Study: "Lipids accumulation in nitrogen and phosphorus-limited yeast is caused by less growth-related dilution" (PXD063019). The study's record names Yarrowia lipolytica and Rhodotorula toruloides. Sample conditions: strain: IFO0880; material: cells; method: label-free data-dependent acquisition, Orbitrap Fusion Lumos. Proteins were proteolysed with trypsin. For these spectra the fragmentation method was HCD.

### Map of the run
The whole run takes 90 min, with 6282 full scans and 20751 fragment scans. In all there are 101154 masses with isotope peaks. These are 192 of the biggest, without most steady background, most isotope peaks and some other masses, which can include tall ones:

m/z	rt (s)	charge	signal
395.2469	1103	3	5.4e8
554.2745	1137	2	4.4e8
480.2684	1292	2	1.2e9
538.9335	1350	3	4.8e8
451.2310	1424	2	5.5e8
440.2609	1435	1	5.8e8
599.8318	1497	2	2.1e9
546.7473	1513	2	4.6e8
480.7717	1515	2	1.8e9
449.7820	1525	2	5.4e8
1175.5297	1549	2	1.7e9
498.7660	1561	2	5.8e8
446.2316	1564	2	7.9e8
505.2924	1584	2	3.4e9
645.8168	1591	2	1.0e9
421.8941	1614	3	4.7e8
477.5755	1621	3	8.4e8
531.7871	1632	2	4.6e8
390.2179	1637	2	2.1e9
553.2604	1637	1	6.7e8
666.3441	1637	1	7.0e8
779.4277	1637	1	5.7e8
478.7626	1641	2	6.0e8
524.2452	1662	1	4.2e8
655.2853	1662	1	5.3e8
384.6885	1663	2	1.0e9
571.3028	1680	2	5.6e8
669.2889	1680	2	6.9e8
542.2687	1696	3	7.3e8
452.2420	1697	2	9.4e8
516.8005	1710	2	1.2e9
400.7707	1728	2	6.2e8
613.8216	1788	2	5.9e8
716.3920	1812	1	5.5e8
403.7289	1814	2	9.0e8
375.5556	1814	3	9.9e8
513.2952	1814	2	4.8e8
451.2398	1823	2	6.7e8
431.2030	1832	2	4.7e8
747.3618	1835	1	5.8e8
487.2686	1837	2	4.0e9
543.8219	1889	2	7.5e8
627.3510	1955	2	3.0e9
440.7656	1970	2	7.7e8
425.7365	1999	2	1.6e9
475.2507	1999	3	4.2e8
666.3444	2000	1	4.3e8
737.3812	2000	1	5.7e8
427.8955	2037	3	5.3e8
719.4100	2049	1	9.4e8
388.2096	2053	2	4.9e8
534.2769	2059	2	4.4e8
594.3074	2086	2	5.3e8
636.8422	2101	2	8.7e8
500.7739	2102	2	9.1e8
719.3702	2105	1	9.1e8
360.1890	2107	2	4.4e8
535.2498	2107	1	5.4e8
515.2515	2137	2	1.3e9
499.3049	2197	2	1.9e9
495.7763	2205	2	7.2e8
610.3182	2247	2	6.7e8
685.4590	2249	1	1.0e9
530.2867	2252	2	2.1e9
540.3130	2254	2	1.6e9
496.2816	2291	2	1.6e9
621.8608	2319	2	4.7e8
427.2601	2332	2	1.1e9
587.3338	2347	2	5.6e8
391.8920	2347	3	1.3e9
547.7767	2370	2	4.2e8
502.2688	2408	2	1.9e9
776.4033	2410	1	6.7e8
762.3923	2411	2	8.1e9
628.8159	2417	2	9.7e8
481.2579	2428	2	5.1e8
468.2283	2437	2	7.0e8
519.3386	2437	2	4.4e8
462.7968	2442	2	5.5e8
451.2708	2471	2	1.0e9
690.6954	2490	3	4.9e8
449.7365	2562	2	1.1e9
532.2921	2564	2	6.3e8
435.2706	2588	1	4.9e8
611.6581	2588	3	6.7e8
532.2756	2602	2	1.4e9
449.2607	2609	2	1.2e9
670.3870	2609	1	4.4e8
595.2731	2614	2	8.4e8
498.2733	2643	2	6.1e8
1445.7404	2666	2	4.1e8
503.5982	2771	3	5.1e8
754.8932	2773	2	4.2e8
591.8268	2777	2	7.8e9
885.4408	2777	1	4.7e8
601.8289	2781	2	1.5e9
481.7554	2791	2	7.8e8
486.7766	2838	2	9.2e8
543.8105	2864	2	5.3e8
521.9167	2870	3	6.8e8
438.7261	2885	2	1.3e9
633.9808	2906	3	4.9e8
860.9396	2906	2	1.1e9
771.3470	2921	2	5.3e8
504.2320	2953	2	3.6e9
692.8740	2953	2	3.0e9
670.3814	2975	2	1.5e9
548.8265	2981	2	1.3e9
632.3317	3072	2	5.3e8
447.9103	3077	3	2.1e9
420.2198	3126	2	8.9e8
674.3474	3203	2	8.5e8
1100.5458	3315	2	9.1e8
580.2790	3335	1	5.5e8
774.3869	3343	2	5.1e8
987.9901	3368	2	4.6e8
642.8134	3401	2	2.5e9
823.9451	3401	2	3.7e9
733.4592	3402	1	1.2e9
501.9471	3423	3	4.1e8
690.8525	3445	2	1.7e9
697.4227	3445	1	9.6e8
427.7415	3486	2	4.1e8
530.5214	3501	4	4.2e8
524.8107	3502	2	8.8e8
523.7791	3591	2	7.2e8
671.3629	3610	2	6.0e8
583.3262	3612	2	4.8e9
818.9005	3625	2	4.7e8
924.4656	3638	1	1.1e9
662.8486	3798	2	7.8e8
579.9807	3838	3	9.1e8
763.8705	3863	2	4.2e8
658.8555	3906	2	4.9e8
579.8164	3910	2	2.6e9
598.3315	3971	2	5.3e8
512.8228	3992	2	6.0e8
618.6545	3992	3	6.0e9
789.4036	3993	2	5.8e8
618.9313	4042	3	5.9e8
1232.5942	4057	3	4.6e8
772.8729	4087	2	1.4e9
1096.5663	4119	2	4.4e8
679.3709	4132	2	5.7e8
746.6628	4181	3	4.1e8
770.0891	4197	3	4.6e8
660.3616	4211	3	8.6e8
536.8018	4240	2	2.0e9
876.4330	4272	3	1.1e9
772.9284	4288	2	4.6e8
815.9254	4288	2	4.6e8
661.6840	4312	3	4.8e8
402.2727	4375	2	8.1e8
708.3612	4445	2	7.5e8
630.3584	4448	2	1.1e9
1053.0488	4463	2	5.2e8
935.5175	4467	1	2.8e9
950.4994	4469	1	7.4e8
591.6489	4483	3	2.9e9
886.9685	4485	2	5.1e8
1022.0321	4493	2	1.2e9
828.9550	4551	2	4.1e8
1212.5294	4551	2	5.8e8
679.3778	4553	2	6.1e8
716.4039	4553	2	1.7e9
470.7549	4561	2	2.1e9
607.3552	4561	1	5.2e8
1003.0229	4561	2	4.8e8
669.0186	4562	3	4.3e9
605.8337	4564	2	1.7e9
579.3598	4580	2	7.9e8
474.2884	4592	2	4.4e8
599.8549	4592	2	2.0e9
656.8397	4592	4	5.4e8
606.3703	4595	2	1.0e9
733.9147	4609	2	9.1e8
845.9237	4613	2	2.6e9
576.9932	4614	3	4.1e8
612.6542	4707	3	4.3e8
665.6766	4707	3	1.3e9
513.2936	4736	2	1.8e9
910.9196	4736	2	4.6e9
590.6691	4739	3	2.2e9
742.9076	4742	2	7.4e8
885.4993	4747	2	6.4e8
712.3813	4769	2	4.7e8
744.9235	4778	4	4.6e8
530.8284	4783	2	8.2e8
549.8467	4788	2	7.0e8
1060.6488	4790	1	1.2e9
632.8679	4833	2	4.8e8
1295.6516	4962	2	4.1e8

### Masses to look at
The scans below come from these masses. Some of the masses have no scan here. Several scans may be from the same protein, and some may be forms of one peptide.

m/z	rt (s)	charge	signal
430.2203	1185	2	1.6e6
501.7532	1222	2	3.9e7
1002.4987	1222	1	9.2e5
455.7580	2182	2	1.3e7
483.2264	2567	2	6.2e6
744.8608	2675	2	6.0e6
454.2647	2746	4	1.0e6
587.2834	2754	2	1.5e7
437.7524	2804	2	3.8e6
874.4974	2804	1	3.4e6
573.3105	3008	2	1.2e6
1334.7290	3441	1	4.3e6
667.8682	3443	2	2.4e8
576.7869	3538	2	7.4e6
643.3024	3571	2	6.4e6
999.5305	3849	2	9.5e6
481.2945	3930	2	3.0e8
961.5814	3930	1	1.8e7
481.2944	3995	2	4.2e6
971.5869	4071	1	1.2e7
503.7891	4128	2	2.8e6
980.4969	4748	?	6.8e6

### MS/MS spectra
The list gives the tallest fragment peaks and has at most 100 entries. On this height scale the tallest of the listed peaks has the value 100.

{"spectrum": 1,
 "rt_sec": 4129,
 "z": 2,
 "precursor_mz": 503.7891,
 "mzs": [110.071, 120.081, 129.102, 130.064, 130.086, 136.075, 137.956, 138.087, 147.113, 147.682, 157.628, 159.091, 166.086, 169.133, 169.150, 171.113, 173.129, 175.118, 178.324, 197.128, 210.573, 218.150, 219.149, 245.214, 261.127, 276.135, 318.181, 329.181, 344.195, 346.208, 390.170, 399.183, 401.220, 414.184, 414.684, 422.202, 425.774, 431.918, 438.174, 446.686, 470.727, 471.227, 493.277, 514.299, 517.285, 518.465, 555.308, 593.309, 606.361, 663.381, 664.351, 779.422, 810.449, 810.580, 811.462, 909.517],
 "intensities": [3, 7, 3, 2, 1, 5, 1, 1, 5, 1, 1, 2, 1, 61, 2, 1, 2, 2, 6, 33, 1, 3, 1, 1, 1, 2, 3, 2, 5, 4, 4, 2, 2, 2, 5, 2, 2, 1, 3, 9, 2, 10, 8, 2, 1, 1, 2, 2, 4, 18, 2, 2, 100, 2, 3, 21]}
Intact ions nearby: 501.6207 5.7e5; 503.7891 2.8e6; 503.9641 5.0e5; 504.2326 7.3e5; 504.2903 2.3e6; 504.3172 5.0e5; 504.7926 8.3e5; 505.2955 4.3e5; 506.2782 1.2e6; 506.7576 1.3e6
Best hit: PVFGLFQAK [99%]
Fragment matches: 147.11: y1, 218.15: y2, 346.21: y3, 493.28: y4, 606.36: y5, 663.38: y6, 810.45: y7, 909.52: y8, 197.13: b2, 344.20: b3, 401.22: b4, 514.30: b5, 129.10: y1-H2O, 130.09: y1-NH3, 329.18: y3-NH3, 169.13: a2, 171.11: GL internal, 276.14: FQ internal, 318.18: FGL internal, 120.08: immonium F

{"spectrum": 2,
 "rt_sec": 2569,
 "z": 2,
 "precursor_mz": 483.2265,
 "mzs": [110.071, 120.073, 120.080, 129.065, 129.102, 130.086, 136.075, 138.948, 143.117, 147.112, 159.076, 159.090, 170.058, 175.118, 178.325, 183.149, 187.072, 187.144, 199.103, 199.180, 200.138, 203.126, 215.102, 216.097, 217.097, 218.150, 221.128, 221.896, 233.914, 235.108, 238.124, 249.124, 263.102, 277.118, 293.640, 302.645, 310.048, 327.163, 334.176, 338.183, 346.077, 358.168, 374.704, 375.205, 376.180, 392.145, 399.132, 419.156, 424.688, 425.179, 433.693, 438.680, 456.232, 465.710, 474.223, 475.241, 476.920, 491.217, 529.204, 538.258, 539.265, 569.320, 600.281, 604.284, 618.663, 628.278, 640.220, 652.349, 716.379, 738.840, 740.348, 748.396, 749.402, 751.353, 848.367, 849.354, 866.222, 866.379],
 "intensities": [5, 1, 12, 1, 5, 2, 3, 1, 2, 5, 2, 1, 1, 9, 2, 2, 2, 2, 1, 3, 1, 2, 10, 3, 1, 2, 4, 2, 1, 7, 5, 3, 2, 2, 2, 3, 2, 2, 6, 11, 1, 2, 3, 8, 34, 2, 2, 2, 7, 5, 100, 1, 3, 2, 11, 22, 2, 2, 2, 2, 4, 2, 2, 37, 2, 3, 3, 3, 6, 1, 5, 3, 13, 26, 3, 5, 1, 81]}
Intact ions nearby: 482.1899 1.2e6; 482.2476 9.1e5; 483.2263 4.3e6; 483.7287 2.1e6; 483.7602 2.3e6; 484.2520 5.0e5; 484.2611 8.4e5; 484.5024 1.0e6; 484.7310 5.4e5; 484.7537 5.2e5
Best hit: no confident match

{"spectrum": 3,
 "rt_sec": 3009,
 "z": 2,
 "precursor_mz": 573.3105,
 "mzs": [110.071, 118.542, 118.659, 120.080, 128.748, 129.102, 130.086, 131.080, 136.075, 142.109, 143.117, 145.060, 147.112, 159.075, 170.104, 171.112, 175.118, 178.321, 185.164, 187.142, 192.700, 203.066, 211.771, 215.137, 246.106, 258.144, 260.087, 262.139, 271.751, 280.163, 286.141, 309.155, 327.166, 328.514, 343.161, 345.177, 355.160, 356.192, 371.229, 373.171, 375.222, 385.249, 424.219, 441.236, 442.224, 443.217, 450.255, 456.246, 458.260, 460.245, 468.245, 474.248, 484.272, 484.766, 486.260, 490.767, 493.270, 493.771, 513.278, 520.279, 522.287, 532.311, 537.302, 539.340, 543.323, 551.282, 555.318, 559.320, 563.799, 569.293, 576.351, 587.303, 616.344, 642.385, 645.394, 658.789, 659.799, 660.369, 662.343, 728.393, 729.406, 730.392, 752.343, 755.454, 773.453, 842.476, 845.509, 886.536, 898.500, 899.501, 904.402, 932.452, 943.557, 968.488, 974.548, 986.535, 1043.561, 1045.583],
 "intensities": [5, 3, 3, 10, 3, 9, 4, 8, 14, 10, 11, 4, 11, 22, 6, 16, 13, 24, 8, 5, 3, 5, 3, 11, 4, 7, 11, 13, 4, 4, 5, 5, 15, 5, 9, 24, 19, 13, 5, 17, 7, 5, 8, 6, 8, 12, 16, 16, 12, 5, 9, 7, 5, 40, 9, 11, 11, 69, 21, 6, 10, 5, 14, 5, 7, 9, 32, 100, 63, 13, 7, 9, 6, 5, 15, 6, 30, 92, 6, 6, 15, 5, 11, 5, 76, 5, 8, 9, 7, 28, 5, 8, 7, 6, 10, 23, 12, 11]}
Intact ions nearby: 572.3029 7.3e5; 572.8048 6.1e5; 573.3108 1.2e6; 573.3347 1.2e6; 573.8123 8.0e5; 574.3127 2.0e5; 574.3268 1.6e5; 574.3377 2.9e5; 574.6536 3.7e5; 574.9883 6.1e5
Best hit: SDGLLTPVSTR [99%]
Fragment matches: 175.12: y1, 559.32: y5, 280.16: y5++, 660.37: y6, 773.45: y7, 886.54: y8, 943.56: y9, 203.07: b2, 260.09: b3, 373.17: b4, 486.26: b5, 587.30: b6, 355.16: b4-H2O, 468.25: b5-H2O, 569.29: b6-H2O, 345.18: a4, 458.26: a5, 286.14: DGL internal

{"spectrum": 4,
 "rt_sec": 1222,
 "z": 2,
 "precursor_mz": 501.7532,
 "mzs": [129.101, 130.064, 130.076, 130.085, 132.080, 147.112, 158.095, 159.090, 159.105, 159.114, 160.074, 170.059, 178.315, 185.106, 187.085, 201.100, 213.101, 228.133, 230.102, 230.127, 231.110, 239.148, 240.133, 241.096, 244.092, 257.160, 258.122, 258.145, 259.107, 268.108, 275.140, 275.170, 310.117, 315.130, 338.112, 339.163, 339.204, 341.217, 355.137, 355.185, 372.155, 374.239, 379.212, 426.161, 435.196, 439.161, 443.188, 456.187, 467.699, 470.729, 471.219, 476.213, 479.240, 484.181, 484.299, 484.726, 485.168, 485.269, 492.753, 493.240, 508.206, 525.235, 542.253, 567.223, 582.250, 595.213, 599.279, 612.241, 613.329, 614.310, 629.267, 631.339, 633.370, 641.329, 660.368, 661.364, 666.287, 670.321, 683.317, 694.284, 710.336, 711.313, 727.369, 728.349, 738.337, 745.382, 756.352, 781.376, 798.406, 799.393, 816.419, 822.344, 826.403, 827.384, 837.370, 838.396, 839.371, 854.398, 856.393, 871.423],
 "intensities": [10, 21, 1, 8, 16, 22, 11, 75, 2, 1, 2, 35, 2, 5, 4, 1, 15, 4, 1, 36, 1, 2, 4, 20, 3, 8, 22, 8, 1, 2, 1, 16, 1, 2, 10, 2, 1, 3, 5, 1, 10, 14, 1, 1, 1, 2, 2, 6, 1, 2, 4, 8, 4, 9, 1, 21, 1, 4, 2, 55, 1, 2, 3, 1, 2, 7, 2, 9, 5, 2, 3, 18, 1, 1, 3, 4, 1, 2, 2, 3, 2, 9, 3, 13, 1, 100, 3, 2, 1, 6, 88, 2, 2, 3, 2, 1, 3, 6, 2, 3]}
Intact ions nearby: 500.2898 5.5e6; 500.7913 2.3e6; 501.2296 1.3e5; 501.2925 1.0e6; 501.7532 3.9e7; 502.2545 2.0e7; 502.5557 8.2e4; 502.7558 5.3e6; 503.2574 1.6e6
Best hit: WANEQVQK [99%]
Fragment matches: 147.11: y1, 275.17: y2, 374.24: y3, 631.34: y5, 745.38: y6, 816.42: y7, 258.12: b2, 629.27: b5, 856.39: b7, 129.10: y1-H2O, 130.09: y1-NH3, 257.16: y2-H2O, 258.15: y2-NH3, 485.27: y4-NH3, 613.33: y5-H2O, 614.31: y5-NH3, 727.37: y6-H2O, 798.41: y7-H2O, 799.39: y7-NH3, 355.14: b3-NH3, 484.18: b4-NH3, 612.24: b5-NH3, 711.31: b6-NH3, 839.37: b7-NH3, 230.13: a2, 493.24: prec-NH3++, 228.13: QV internal, 244.09: NE internal, 315.13: ANE internal, 443.19: ANEQ internal, 471.22: NEQV internal, 159.09: immonium W

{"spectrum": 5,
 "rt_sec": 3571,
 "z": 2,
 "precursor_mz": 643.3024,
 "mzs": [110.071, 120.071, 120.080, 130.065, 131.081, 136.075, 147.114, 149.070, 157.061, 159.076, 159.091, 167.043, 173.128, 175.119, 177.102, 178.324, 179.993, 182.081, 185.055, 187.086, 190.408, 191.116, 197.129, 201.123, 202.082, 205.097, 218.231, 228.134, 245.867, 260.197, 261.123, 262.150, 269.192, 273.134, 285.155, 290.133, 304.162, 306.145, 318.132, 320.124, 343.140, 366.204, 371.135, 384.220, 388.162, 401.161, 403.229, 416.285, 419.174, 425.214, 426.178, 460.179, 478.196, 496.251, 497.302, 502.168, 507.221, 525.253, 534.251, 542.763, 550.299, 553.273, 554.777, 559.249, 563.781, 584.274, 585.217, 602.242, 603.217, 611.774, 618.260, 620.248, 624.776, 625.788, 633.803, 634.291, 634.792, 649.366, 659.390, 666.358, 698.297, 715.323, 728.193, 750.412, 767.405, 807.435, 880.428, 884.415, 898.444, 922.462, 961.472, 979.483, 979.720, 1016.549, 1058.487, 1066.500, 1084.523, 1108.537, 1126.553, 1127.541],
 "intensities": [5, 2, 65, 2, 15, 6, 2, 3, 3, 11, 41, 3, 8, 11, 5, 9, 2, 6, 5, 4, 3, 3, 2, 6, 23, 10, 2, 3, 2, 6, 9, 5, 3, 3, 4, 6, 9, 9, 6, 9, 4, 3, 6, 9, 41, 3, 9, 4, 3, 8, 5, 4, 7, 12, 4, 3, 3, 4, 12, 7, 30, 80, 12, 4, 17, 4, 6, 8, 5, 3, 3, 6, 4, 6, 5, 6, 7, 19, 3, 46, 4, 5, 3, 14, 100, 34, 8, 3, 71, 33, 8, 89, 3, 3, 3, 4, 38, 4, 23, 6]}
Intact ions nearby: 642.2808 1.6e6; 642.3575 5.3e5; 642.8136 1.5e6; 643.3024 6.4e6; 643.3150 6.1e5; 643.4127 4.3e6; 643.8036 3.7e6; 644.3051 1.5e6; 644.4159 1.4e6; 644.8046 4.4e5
Best hit: SNWMTIGAYSR [99%]
Fragment matches: 175.12: y1, 262.15: y2, 425.21: y3, 496.25: y4, 553.27: y5, 666.36: y6, 767.41: y7, 898.44: y8, 1084.52: y9, 542.76: y9++, 202.08: b2, 388.16: b3, 620.25: b5, 880.43: y8-H2O, 534.25: y9-NH3++, 185.06: b2-NH3, 371.14: b3-NH3, 602.24: b5-H2O, 603.22: b5-NH3, 715.32: b6-H2O, 634.79: prec-NH3++, 401.16: WMT-H2O internal, 419.17: WMT internal, 136.08: immonium Y, 159.09: immonium W
Likely co-fragmented peptide: SAFGDGTVFVER (2+), giving 159.08: b2, 304.16: y2, 306.15: b3, 403.23: y3, 478.20: b5, 550.30: y4, 649.37: y5, 750.41: y6, 807.44: y7, 922.46: y8, 979.48: y9, 1126.55: y10

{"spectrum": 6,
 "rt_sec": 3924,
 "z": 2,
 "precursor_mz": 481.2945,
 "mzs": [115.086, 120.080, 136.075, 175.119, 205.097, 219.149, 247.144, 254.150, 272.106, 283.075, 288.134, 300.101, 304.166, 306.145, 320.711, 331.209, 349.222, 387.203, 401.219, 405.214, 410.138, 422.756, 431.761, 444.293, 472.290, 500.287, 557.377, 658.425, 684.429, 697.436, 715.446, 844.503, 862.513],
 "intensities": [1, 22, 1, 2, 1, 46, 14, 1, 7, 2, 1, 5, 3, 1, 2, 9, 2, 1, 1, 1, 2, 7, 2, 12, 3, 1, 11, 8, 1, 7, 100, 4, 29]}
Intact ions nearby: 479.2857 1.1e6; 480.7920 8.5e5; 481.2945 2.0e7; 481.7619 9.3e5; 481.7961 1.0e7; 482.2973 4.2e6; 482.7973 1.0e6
Best hit: VFGTLLGVR [99%]
Fragment matches: 175.12: y1, 331.21: y3, 444.29: y4, 557.38: y5, 658.43: y6, 715.45: y7, 862.51: y8, 431.76: y8++, 247.14: b2, 304.17: b3, 405.21: b4, 320.71: y6-H2O++, 697.44: y7-H2O, 349.22: y7-H2O++, 844.50: y8-H2O, 422.76: y8-H2O++, 387.20: b4-H2O, 500.29: b5-H2O, 219.15: a2, 472.29: prec-H2O++, 205.10: FG internal, 288.13: FGT-H2O internal, 306.15: FGT internal, 120.08: immonium F

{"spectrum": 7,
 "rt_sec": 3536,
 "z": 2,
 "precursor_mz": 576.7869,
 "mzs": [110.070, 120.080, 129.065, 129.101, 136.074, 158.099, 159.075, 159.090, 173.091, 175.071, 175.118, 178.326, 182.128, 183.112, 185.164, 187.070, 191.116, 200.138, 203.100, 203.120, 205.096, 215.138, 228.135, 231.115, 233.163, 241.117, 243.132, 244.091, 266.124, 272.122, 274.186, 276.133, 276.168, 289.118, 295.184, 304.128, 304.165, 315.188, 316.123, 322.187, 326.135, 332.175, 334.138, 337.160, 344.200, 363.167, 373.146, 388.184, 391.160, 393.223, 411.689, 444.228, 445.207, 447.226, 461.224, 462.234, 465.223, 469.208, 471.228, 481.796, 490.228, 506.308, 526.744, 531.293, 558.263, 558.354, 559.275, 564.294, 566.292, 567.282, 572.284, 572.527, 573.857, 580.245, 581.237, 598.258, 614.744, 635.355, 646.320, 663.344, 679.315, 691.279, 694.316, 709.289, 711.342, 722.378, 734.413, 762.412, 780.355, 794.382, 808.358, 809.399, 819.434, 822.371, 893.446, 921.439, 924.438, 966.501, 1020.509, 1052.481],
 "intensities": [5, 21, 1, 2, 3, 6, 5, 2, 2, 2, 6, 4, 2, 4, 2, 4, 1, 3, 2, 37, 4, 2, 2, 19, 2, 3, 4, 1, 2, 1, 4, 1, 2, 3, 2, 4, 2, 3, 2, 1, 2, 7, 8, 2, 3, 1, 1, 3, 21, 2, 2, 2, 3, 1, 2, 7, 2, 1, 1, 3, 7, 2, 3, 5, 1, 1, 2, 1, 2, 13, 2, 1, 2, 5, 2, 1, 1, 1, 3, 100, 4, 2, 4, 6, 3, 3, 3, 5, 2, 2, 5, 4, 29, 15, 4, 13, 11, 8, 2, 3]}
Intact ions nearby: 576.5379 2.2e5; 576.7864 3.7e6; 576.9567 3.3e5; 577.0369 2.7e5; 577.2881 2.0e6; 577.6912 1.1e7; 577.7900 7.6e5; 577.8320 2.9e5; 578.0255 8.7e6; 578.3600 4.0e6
Best hit: N[Deamidated]AFGVPYEVR [99%]
Fragment matches: 175.12: y1, 274.19: y2, 566.29: y4, 663.34: y5, 332.18: y5++, 762.41: y6, 819.43: y7, 966.50: y8, 187.07: b2, 334.14: b3, 391.16: b4, 490.23: b5, 646.32: y5-NH3, 1020.51: y9-NH3, 373.15: b4-H2O, 159.08: a2, 363.17: a4, 462.23: a5, 205.10: FG internal, 276.13: AFG internal, 304.17: FGV internal, 120.08: immonium F, 136.07: immonium Y

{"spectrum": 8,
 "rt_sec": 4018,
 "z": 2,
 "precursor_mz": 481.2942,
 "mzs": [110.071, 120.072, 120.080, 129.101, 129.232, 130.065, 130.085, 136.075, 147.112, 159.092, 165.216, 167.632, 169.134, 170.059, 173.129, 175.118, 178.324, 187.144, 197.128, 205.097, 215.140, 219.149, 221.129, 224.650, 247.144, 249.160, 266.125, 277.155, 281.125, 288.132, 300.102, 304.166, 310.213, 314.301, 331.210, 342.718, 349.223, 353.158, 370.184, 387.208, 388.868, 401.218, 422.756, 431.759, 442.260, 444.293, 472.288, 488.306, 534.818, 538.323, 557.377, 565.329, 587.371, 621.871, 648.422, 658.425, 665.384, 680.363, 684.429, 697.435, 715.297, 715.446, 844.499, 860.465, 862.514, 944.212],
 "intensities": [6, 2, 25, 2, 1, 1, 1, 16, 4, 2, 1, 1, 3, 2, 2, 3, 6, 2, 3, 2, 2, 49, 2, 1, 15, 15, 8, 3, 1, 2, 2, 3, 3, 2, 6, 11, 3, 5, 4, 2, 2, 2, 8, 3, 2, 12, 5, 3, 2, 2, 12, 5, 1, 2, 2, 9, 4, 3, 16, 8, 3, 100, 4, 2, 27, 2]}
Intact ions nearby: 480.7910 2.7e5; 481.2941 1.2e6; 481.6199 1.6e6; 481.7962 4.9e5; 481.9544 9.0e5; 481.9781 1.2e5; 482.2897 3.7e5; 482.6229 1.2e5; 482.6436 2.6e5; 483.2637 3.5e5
Same precursor as scan 6, but 2 min later. Recurring here: that scan's y1, y3, y4, y5, y6, y7, y8 and y8++.
Best hit: VFGTLLGVR [99%]
Fragment matches: 175.12: y1, 331.21: y3, 444.29: y4, 557.38: y5, 658.43: y6, 715.45: y7, 862.51: y8, 431.76: y8++, 247.14: b2, 304.17: b3, 697.44: y7-H2O, 349.22: y7-H2O++, 844.50: y8-H2O, 422.76: y8-H2O++, 219.15: a2, 472.29: prec-H2O++, 187.14: TL-CO internal, 197.13: TL-H2O internal, 205.10: FG internal, 215.14: TL internal, 120.08: immonium F

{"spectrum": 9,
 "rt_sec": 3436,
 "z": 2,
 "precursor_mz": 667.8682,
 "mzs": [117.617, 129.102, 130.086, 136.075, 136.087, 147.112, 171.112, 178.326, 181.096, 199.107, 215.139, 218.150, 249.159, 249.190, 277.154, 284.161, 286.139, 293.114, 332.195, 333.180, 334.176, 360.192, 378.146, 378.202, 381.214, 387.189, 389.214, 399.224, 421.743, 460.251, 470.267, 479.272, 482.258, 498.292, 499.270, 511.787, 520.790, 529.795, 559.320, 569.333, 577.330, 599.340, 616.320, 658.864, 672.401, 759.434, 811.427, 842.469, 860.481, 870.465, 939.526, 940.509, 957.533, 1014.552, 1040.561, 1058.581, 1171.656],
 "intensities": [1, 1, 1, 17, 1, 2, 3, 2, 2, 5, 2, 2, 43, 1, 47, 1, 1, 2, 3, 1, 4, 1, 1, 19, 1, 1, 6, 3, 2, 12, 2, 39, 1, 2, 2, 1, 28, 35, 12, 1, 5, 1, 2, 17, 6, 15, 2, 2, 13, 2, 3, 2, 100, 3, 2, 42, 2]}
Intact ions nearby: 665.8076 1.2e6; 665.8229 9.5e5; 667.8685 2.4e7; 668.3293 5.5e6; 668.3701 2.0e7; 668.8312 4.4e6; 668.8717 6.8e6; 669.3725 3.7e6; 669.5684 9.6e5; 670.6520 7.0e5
Best hit: YLTPTSLVAGNAK [99%]
Fragment matches: 147.11: y1, 218.15: y2, 332.20: y3, 389.21: y4, 460.25: y5, 559.32: y6, 672.40: y7, 759.43: y8, 860.48: y9, 957.53: y10, 479.27: y10++, 1058.58: y11, 529.80: y11++, 277.15: b2, 378.20: b3, 129.10: y1-H2O, 130.09: y1-NH3, 842.47: y9-H2O, 421.74: y9-H2O++, 939.53: y10-H2O, 940.51: y10-NH3, 470.27: y10-H2O++, 520.79: y11-H2O++, 577.33: y12-H2O++, 360.19: b3-H2O, 249.16: a2, 658.86: prec-H2O++, 171.11: VA internal, 181.10: TP-H2O internal, 199.11: TP internal, 215.14: LT internal, 286.14: PTS internal, 387.19: TPTS internal, 399.22: PTSL internal, 498.29: PTSLV internal, 136.08: immonium Y

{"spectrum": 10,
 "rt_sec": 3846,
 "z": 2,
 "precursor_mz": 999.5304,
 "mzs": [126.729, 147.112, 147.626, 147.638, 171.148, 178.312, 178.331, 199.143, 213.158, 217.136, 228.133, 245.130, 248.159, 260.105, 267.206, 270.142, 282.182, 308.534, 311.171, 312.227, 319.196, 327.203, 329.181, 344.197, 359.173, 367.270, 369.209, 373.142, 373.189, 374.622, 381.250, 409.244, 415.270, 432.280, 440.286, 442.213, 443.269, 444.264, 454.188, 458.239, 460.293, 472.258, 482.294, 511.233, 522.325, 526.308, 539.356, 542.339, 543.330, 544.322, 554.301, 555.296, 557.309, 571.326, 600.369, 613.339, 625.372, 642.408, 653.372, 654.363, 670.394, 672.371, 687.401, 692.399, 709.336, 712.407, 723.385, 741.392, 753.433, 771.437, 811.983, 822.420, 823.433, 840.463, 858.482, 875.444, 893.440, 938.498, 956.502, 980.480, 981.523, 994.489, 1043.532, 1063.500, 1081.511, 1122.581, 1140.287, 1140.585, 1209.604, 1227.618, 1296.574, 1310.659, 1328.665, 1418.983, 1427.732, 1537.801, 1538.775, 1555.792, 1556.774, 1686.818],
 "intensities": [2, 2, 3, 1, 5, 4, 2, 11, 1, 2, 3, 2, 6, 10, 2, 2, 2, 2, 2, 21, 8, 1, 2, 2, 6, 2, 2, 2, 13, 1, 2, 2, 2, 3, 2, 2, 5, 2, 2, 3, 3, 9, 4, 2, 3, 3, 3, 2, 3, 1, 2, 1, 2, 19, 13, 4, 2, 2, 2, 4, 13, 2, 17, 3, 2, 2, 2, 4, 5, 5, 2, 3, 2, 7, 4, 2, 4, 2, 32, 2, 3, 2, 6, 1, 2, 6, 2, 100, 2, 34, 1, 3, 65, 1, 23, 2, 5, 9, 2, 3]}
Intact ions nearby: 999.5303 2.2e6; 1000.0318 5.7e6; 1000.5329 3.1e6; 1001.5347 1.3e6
Best hit: VVLMQVTSPSPGDSPALATK [99%]
Fragment matches: 147.11: y1, 248.16: y2, 319.20: y3, 432.28: y4, 600.37: y6, 687.40: y7, 956.50: y10, 1043.53: y11, 1140.59: y12, 1227.62: y13, 1328.67: y14, 1427.73: y15, 1555.79: y16, 1686.82: y17, 199.14: b2, 312.23: b3, 443.27: b4, 571.33: b5, 670.39: b6, 771.44: b7, 1209.60: y13-H2O, 1310.66: y14-H2O, 1538.78: y16-NH3, 554.30: b5-NH3, 653.37: b6-NH3, 753.43: b7-H2O, 840.46: b8-H2O, 938.50: b9-NH3, 1122.58: b11-NH3, 171.15: a2, 415.27: a4, 543.33: a5, 213.16: VL internal, 217.14: LM-CO internal, 228.13: QV internal, 245.13: LM internal, 260.11: MQ internal, 282.18: PAL internal, 311.17: QVT-H2O internal, 329.18: QVT internal, 344.20: VLM internal, 359.17: MQV internal, 369.21: SPAL internal, 373.19: LMQ internal, 454.19: PSPGD internal, 472.26: VLMQ internal

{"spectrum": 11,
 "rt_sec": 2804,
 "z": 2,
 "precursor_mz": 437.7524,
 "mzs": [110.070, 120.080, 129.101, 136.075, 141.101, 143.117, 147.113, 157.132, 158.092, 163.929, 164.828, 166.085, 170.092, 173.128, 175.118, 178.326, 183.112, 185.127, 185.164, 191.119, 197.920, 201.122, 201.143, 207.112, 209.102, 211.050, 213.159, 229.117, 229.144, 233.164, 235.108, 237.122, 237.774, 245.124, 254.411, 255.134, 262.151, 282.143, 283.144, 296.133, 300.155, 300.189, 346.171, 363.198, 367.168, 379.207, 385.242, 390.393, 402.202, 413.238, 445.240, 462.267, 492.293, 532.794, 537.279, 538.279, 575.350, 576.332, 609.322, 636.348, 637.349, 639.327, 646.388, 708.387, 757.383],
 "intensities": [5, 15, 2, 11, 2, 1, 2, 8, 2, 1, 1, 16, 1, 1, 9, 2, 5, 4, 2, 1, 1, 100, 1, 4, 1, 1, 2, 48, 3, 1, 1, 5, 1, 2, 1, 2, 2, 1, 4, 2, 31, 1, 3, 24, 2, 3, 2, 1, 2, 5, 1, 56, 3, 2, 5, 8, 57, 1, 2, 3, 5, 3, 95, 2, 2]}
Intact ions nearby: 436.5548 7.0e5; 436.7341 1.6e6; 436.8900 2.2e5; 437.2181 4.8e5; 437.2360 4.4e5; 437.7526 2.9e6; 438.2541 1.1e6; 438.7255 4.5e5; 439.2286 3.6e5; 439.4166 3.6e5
Best hit: DLALVTSR [99%]
Fragment matches: 175.12: y1, 262.15: y2, 363.20: y3, 462.27: y4, 575.35: y5, 646.39: y6, 229.12: b2, 300.16: b3, 413.24: b4, 158.09: y1-NH3, 245.12: y2-NH3, 346.17: y3-NH3, 445.24: y4-NH3, 282.14: b3-H2O, 201.12: a2, 385.24: a4, 157.13: LA-CO internal, 185.13: LA internal, 185.16: LV-CO internal, 213.16: LV internal

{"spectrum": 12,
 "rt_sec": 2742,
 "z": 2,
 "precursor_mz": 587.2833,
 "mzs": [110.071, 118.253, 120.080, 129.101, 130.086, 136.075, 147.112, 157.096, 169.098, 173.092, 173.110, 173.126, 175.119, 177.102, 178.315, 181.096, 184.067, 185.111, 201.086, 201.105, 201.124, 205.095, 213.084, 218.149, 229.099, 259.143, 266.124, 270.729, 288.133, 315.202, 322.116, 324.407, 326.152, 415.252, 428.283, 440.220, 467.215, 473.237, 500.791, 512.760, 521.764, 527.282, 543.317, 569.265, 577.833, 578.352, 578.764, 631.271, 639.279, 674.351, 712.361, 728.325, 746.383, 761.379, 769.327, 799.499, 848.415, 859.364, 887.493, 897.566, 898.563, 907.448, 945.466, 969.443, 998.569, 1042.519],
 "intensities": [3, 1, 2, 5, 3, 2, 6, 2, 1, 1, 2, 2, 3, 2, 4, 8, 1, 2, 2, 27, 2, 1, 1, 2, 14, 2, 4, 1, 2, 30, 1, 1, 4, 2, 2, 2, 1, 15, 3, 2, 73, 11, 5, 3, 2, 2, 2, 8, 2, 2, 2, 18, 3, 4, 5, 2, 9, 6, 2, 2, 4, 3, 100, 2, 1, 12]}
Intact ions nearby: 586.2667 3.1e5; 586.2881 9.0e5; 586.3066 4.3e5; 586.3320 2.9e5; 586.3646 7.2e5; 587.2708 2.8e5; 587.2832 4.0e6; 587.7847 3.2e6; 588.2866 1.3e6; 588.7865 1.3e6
Best hit: MPPSSFPDPAK [99%]
Fragment matches: 147.11: y1, 218.15: y2, 315.20: y3, 527.28: y5, 674.35: y6, 761.38: y7, 848.42: y8, 945.47: y9, 473.24: y9++, 1042.52: y10, 521.76: y10++, 229.10: b2, 326.15: b3, 859.36: b8, 129.10: y1-H2O, 130.09: y1-NH3, 201.12: y2-NH3, 512.76: y10-H2O++, 201.11: a2, 578.76: prec-NH3++, 169.10: PA internal, 213.08: PD internal, 631.27: PSSFPD internal, 120.08: immonium F

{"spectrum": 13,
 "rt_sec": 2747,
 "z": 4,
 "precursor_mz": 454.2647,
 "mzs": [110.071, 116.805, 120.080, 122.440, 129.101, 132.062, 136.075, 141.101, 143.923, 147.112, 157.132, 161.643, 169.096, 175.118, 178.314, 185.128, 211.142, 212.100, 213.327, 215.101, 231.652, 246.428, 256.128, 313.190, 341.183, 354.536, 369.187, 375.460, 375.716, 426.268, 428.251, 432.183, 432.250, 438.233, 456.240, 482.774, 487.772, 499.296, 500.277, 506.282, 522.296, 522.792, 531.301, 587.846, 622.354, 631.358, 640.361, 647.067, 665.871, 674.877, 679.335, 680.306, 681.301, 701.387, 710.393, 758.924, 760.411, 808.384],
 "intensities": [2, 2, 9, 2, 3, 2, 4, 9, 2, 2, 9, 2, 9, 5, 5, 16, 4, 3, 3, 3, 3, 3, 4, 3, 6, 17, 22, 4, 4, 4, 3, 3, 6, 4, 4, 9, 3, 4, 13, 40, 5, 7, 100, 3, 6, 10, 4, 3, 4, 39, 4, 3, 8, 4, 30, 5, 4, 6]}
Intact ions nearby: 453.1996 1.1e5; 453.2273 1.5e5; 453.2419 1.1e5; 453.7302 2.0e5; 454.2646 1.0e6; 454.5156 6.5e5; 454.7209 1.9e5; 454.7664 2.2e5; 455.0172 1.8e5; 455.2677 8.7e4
Best hit: LALPASSLPTAHRPVQR [99%]
Fragment matches: 175.12: y1, 499.30: y4, 432.25: y7++, 482.77: y8++, 531.30: y9++, 354.54: y9+++, 587.85: y10++, 631.36: y11++, 674.88: y12++, 710.39: y13++, 758.92: y14++, 506.28: y14+++, 185.13: b2, 640.36: b7, 522.30: y9-H2O++, 522.79: y9-NH3++, 665.87: y12-H2O++, 701.39: y13-H2O++, 622.35: b7-H2O, 157.13: a2, 141.10: PA-CO internal, 169.10: PA internal, 211.14: LP internal, 256.13: PAS internal, 110.07: immonium H

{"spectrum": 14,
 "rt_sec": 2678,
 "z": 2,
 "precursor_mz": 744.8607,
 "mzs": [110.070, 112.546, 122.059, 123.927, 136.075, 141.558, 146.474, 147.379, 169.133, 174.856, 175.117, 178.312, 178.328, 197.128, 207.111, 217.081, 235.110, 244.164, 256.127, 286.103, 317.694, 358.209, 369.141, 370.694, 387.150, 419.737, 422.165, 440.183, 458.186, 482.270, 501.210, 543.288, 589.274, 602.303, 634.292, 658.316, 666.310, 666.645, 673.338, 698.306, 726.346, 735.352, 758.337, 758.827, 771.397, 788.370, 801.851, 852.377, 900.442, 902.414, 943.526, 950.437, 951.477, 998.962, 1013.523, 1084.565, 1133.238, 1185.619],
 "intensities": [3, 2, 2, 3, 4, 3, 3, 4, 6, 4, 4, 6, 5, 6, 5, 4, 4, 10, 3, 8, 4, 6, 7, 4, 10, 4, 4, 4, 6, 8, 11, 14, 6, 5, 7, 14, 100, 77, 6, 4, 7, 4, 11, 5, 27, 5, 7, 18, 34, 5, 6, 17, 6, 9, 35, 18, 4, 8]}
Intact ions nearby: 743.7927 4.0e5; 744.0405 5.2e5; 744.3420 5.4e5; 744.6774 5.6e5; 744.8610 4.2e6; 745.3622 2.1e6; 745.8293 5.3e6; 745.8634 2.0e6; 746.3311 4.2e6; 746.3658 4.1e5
Best hit: DSTTALELDGGANPK [99%]
Fragment matches: 244.16: y2, 358.21: y3, 543.29: y6, 658.32: y7, 771.40: y8, 900.44: y9, 1013.52: y10, 1084.57: y11, 1185.62: y12, 589.27: b6, 286.10: b3-H2O, 387.15: b4-H2O, 458.19: b5-H2O

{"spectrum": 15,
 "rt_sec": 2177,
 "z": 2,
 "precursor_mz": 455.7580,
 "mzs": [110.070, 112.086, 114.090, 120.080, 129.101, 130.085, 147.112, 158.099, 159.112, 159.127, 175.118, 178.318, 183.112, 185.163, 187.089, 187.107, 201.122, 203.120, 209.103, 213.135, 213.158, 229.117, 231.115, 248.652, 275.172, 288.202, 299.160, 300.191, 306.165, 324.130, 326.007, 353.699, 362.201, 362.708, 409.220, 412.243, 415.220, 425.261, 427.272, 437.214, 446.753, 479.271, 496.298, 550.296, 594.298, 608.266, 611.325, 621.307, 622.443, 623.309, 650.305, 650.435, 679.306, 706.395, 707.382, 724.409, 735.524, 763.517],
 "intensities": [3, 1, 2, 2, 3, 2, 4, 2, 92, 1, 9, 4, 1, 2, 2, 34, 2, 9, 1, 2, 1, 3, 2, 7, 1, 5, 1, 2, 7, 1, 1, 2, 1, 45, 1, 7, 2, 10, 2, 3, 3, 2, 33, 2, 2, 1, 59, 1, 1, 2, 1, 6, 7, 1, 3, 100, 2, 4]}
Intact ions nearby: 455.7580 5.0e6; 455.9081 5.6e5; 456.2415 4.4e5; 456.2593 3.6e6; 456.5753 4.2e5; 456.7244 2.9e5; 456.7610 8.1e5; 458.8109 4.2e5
Best hit: SVLDAHLR [99%]
Fragment matches: 175.12: y1, 288.20: y2, 425.26: y3, 496.30: y4, 248.65: y4++, 611.33: y5, 306.17: y5++, 724.41: y6, 362.71: y6++, 412.24: y7++, 187.11: b2, 300.19: b3, 415.22: b4, 623.31: b6, 479.27: y4-NH3, 594.30: y5-NH3, 706.40: y6-H2O, 707.38: y6-NH3, 353.70: y6-H2O++, 159.11: a2, 446.75: prec-H2O++, 185.16: VL-CO internal, 201.12: LD-CO internal, 209.10: AH internal, 213.16: VL internal, 229.12: LD internal, 324.13: DAH internal, 437.21: LDAH internal, 110.07: immonium H, 112.09: immonium R-NH3

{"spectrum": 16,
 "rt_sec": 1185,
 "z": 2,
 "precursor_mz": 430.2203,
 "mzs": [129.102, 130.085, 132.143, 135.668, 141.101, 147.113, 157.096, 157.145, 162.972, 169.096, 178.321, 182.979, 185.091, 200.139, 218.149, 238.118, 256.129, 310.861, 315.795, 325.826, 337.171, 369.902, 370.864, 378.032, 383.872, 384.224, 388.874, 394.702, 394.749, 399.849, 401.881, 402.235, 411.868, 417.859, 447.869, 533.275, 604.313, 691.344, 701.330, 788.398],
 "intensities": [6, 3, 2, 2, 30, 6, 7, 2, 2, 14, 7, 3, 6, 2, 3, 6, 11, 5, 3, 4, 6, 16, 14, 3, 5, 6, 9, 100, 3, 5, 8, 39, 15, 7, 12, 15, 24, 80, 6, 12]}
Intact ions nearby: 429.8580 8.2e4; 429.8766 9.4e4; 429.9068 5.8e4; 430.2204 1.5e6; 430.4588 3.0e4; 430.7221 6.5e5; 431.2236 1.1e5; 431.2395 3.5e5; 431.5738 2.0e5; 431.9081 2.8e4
Best hit: APSAMPSAK [99%]
Fragment matches: 147.11: y1, 218.15: y2, 402.24: y4, 533.28: y5, 604.31: y6, 691.34: y7, 788.40: y8, 394.70: y8++, 169.10: b2, 256.13: b3, 129.10: y1-H2O, 130.09: y1-NH3, 200.14: y2-H2O, 384.22: y4-H2O, 337.17: y7-H2O++, 238.12: b3-H2O, 141.10: a2, 157.10: PS-CO internal, 185.09: PS internal

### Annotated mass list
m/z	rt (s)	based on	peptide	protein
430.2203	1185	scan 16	APSAMPSAK	Fimbrin (A0A0K3CV51)
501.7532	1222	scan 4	WANEQVQK	Fimbrin (A0A0K3CV51)
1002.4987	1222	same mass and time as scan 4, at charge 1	WANEQVQK	Fimbrin (A0A0K3CV51)
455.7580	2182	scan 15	SVLDAHLR	Eukaryotic translation initiation factor 3 subunit F (A0A061AGY6)
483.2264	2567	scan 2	unknown	-
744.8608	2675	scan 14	DSTTALELDGGANPK	RNA polymerase II-associated protein 3 (A0A2S9ZX58)
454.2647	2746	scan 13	LALPASSLPTAHRPVQR	Eukaryotic translation initiation factor 3 subunit F (A0A061AGY6)
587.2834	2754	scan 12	MPPSSFPDPAK	FGENESH: predicted gene_2.115 protein (A0A0K3C992)
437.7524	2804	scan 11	DLALVTSR	FGENESH: predicted gene_2.115 protein (A0A0K3C992)
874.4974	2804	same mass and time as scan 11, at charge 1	DLALVTSR	FGENESH: predicted gene_2.115 protein (A0A0K3C992)
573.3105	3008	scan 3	SDGLLTPVSTR	RNA polymerase II-associated protein 3 (A0A2S9ZX58)
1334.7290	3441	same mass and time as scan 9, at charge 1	YLTPTSLVAGNAK	Fimbrin (A0A0K3CV51)
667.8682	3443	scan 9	YLTPTSLVAGNAK	Fimbrin (A0A0K3CV51)
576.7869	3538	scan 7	N[Deamidated]AFGVPYEVR	Eukaryotic translation initiation factor 3 subunit F (A0A061AGY6)
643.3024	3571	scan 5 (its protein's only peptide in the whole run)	SNWMTIGAYSR	BY PROTMAP: gi|472583580|gb|EMS21213.1| DUF602 family, zinc finger protein [Rhodosporidium toruloides NP11] gi|647396940|emb|CDR39667.1| RHTO0S04e07624g1_1 [Rhodosporidium toruloides] (A0A0K3C4C7) (rests on one peptide)
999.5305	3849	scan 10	VVLMQVTSPSPGDSPALATK	FGENESH: predicted gene_2.115 protein (A0A0K3C992)
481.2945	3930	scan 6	VFGTLLGVR	Eukaryotic translation initiation factor 3 subunit F (A0A061AGY6)
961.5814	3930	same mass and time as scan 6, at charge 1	VFGTLLGVR	Eukaryotic translation initiation factor 3 subunit F (A0A061AGY6)
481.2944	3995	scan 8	VFGTLLGVR	Eukaryotic translation initiation factor 3 subunit F (A0A061AGY6)
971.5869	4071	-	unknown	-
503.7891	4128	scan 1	PVFGLFQAK	FGENESH: predicted gene_2.115 protein (A0A0K3C992)
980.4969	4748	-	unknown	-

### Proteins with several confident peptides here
- Scans 1, 10, 11 and 12: 4 peptides of FGENESH: predicted gene_2.115 protein (FGENESH: predicted gene_2.115, A0A0K3C992). These scans cover residues 157-167, 532-551, 591-598 and 846-854 of its 1024 residues.
- Scans 3 and 14: 2 peptides of RNA polymerase II-associated protein 3 (AAT19DRAFT_11080, A0A2S9ZX58). These scans cover residues 61-75 and 186-196 of its 432 residues.
- Scans 4, 9 and 16: 3 peptides of Fimbrin (FGENESH: predicted gene_16.53, A0A0K3CV51). These scans cover residues 223-231, 392-404 and 568-575 of its 672 residues.
- Scans 6, 7, 8, 13 and 15: 4 peptides of Eukaryotic translation initiation factor 3 subunit F (RHTO0S_02e01442g, A0A061AGY6). These scans cover residues 6-22, 32-39, 47-55 and 66-75 of its 324 residues.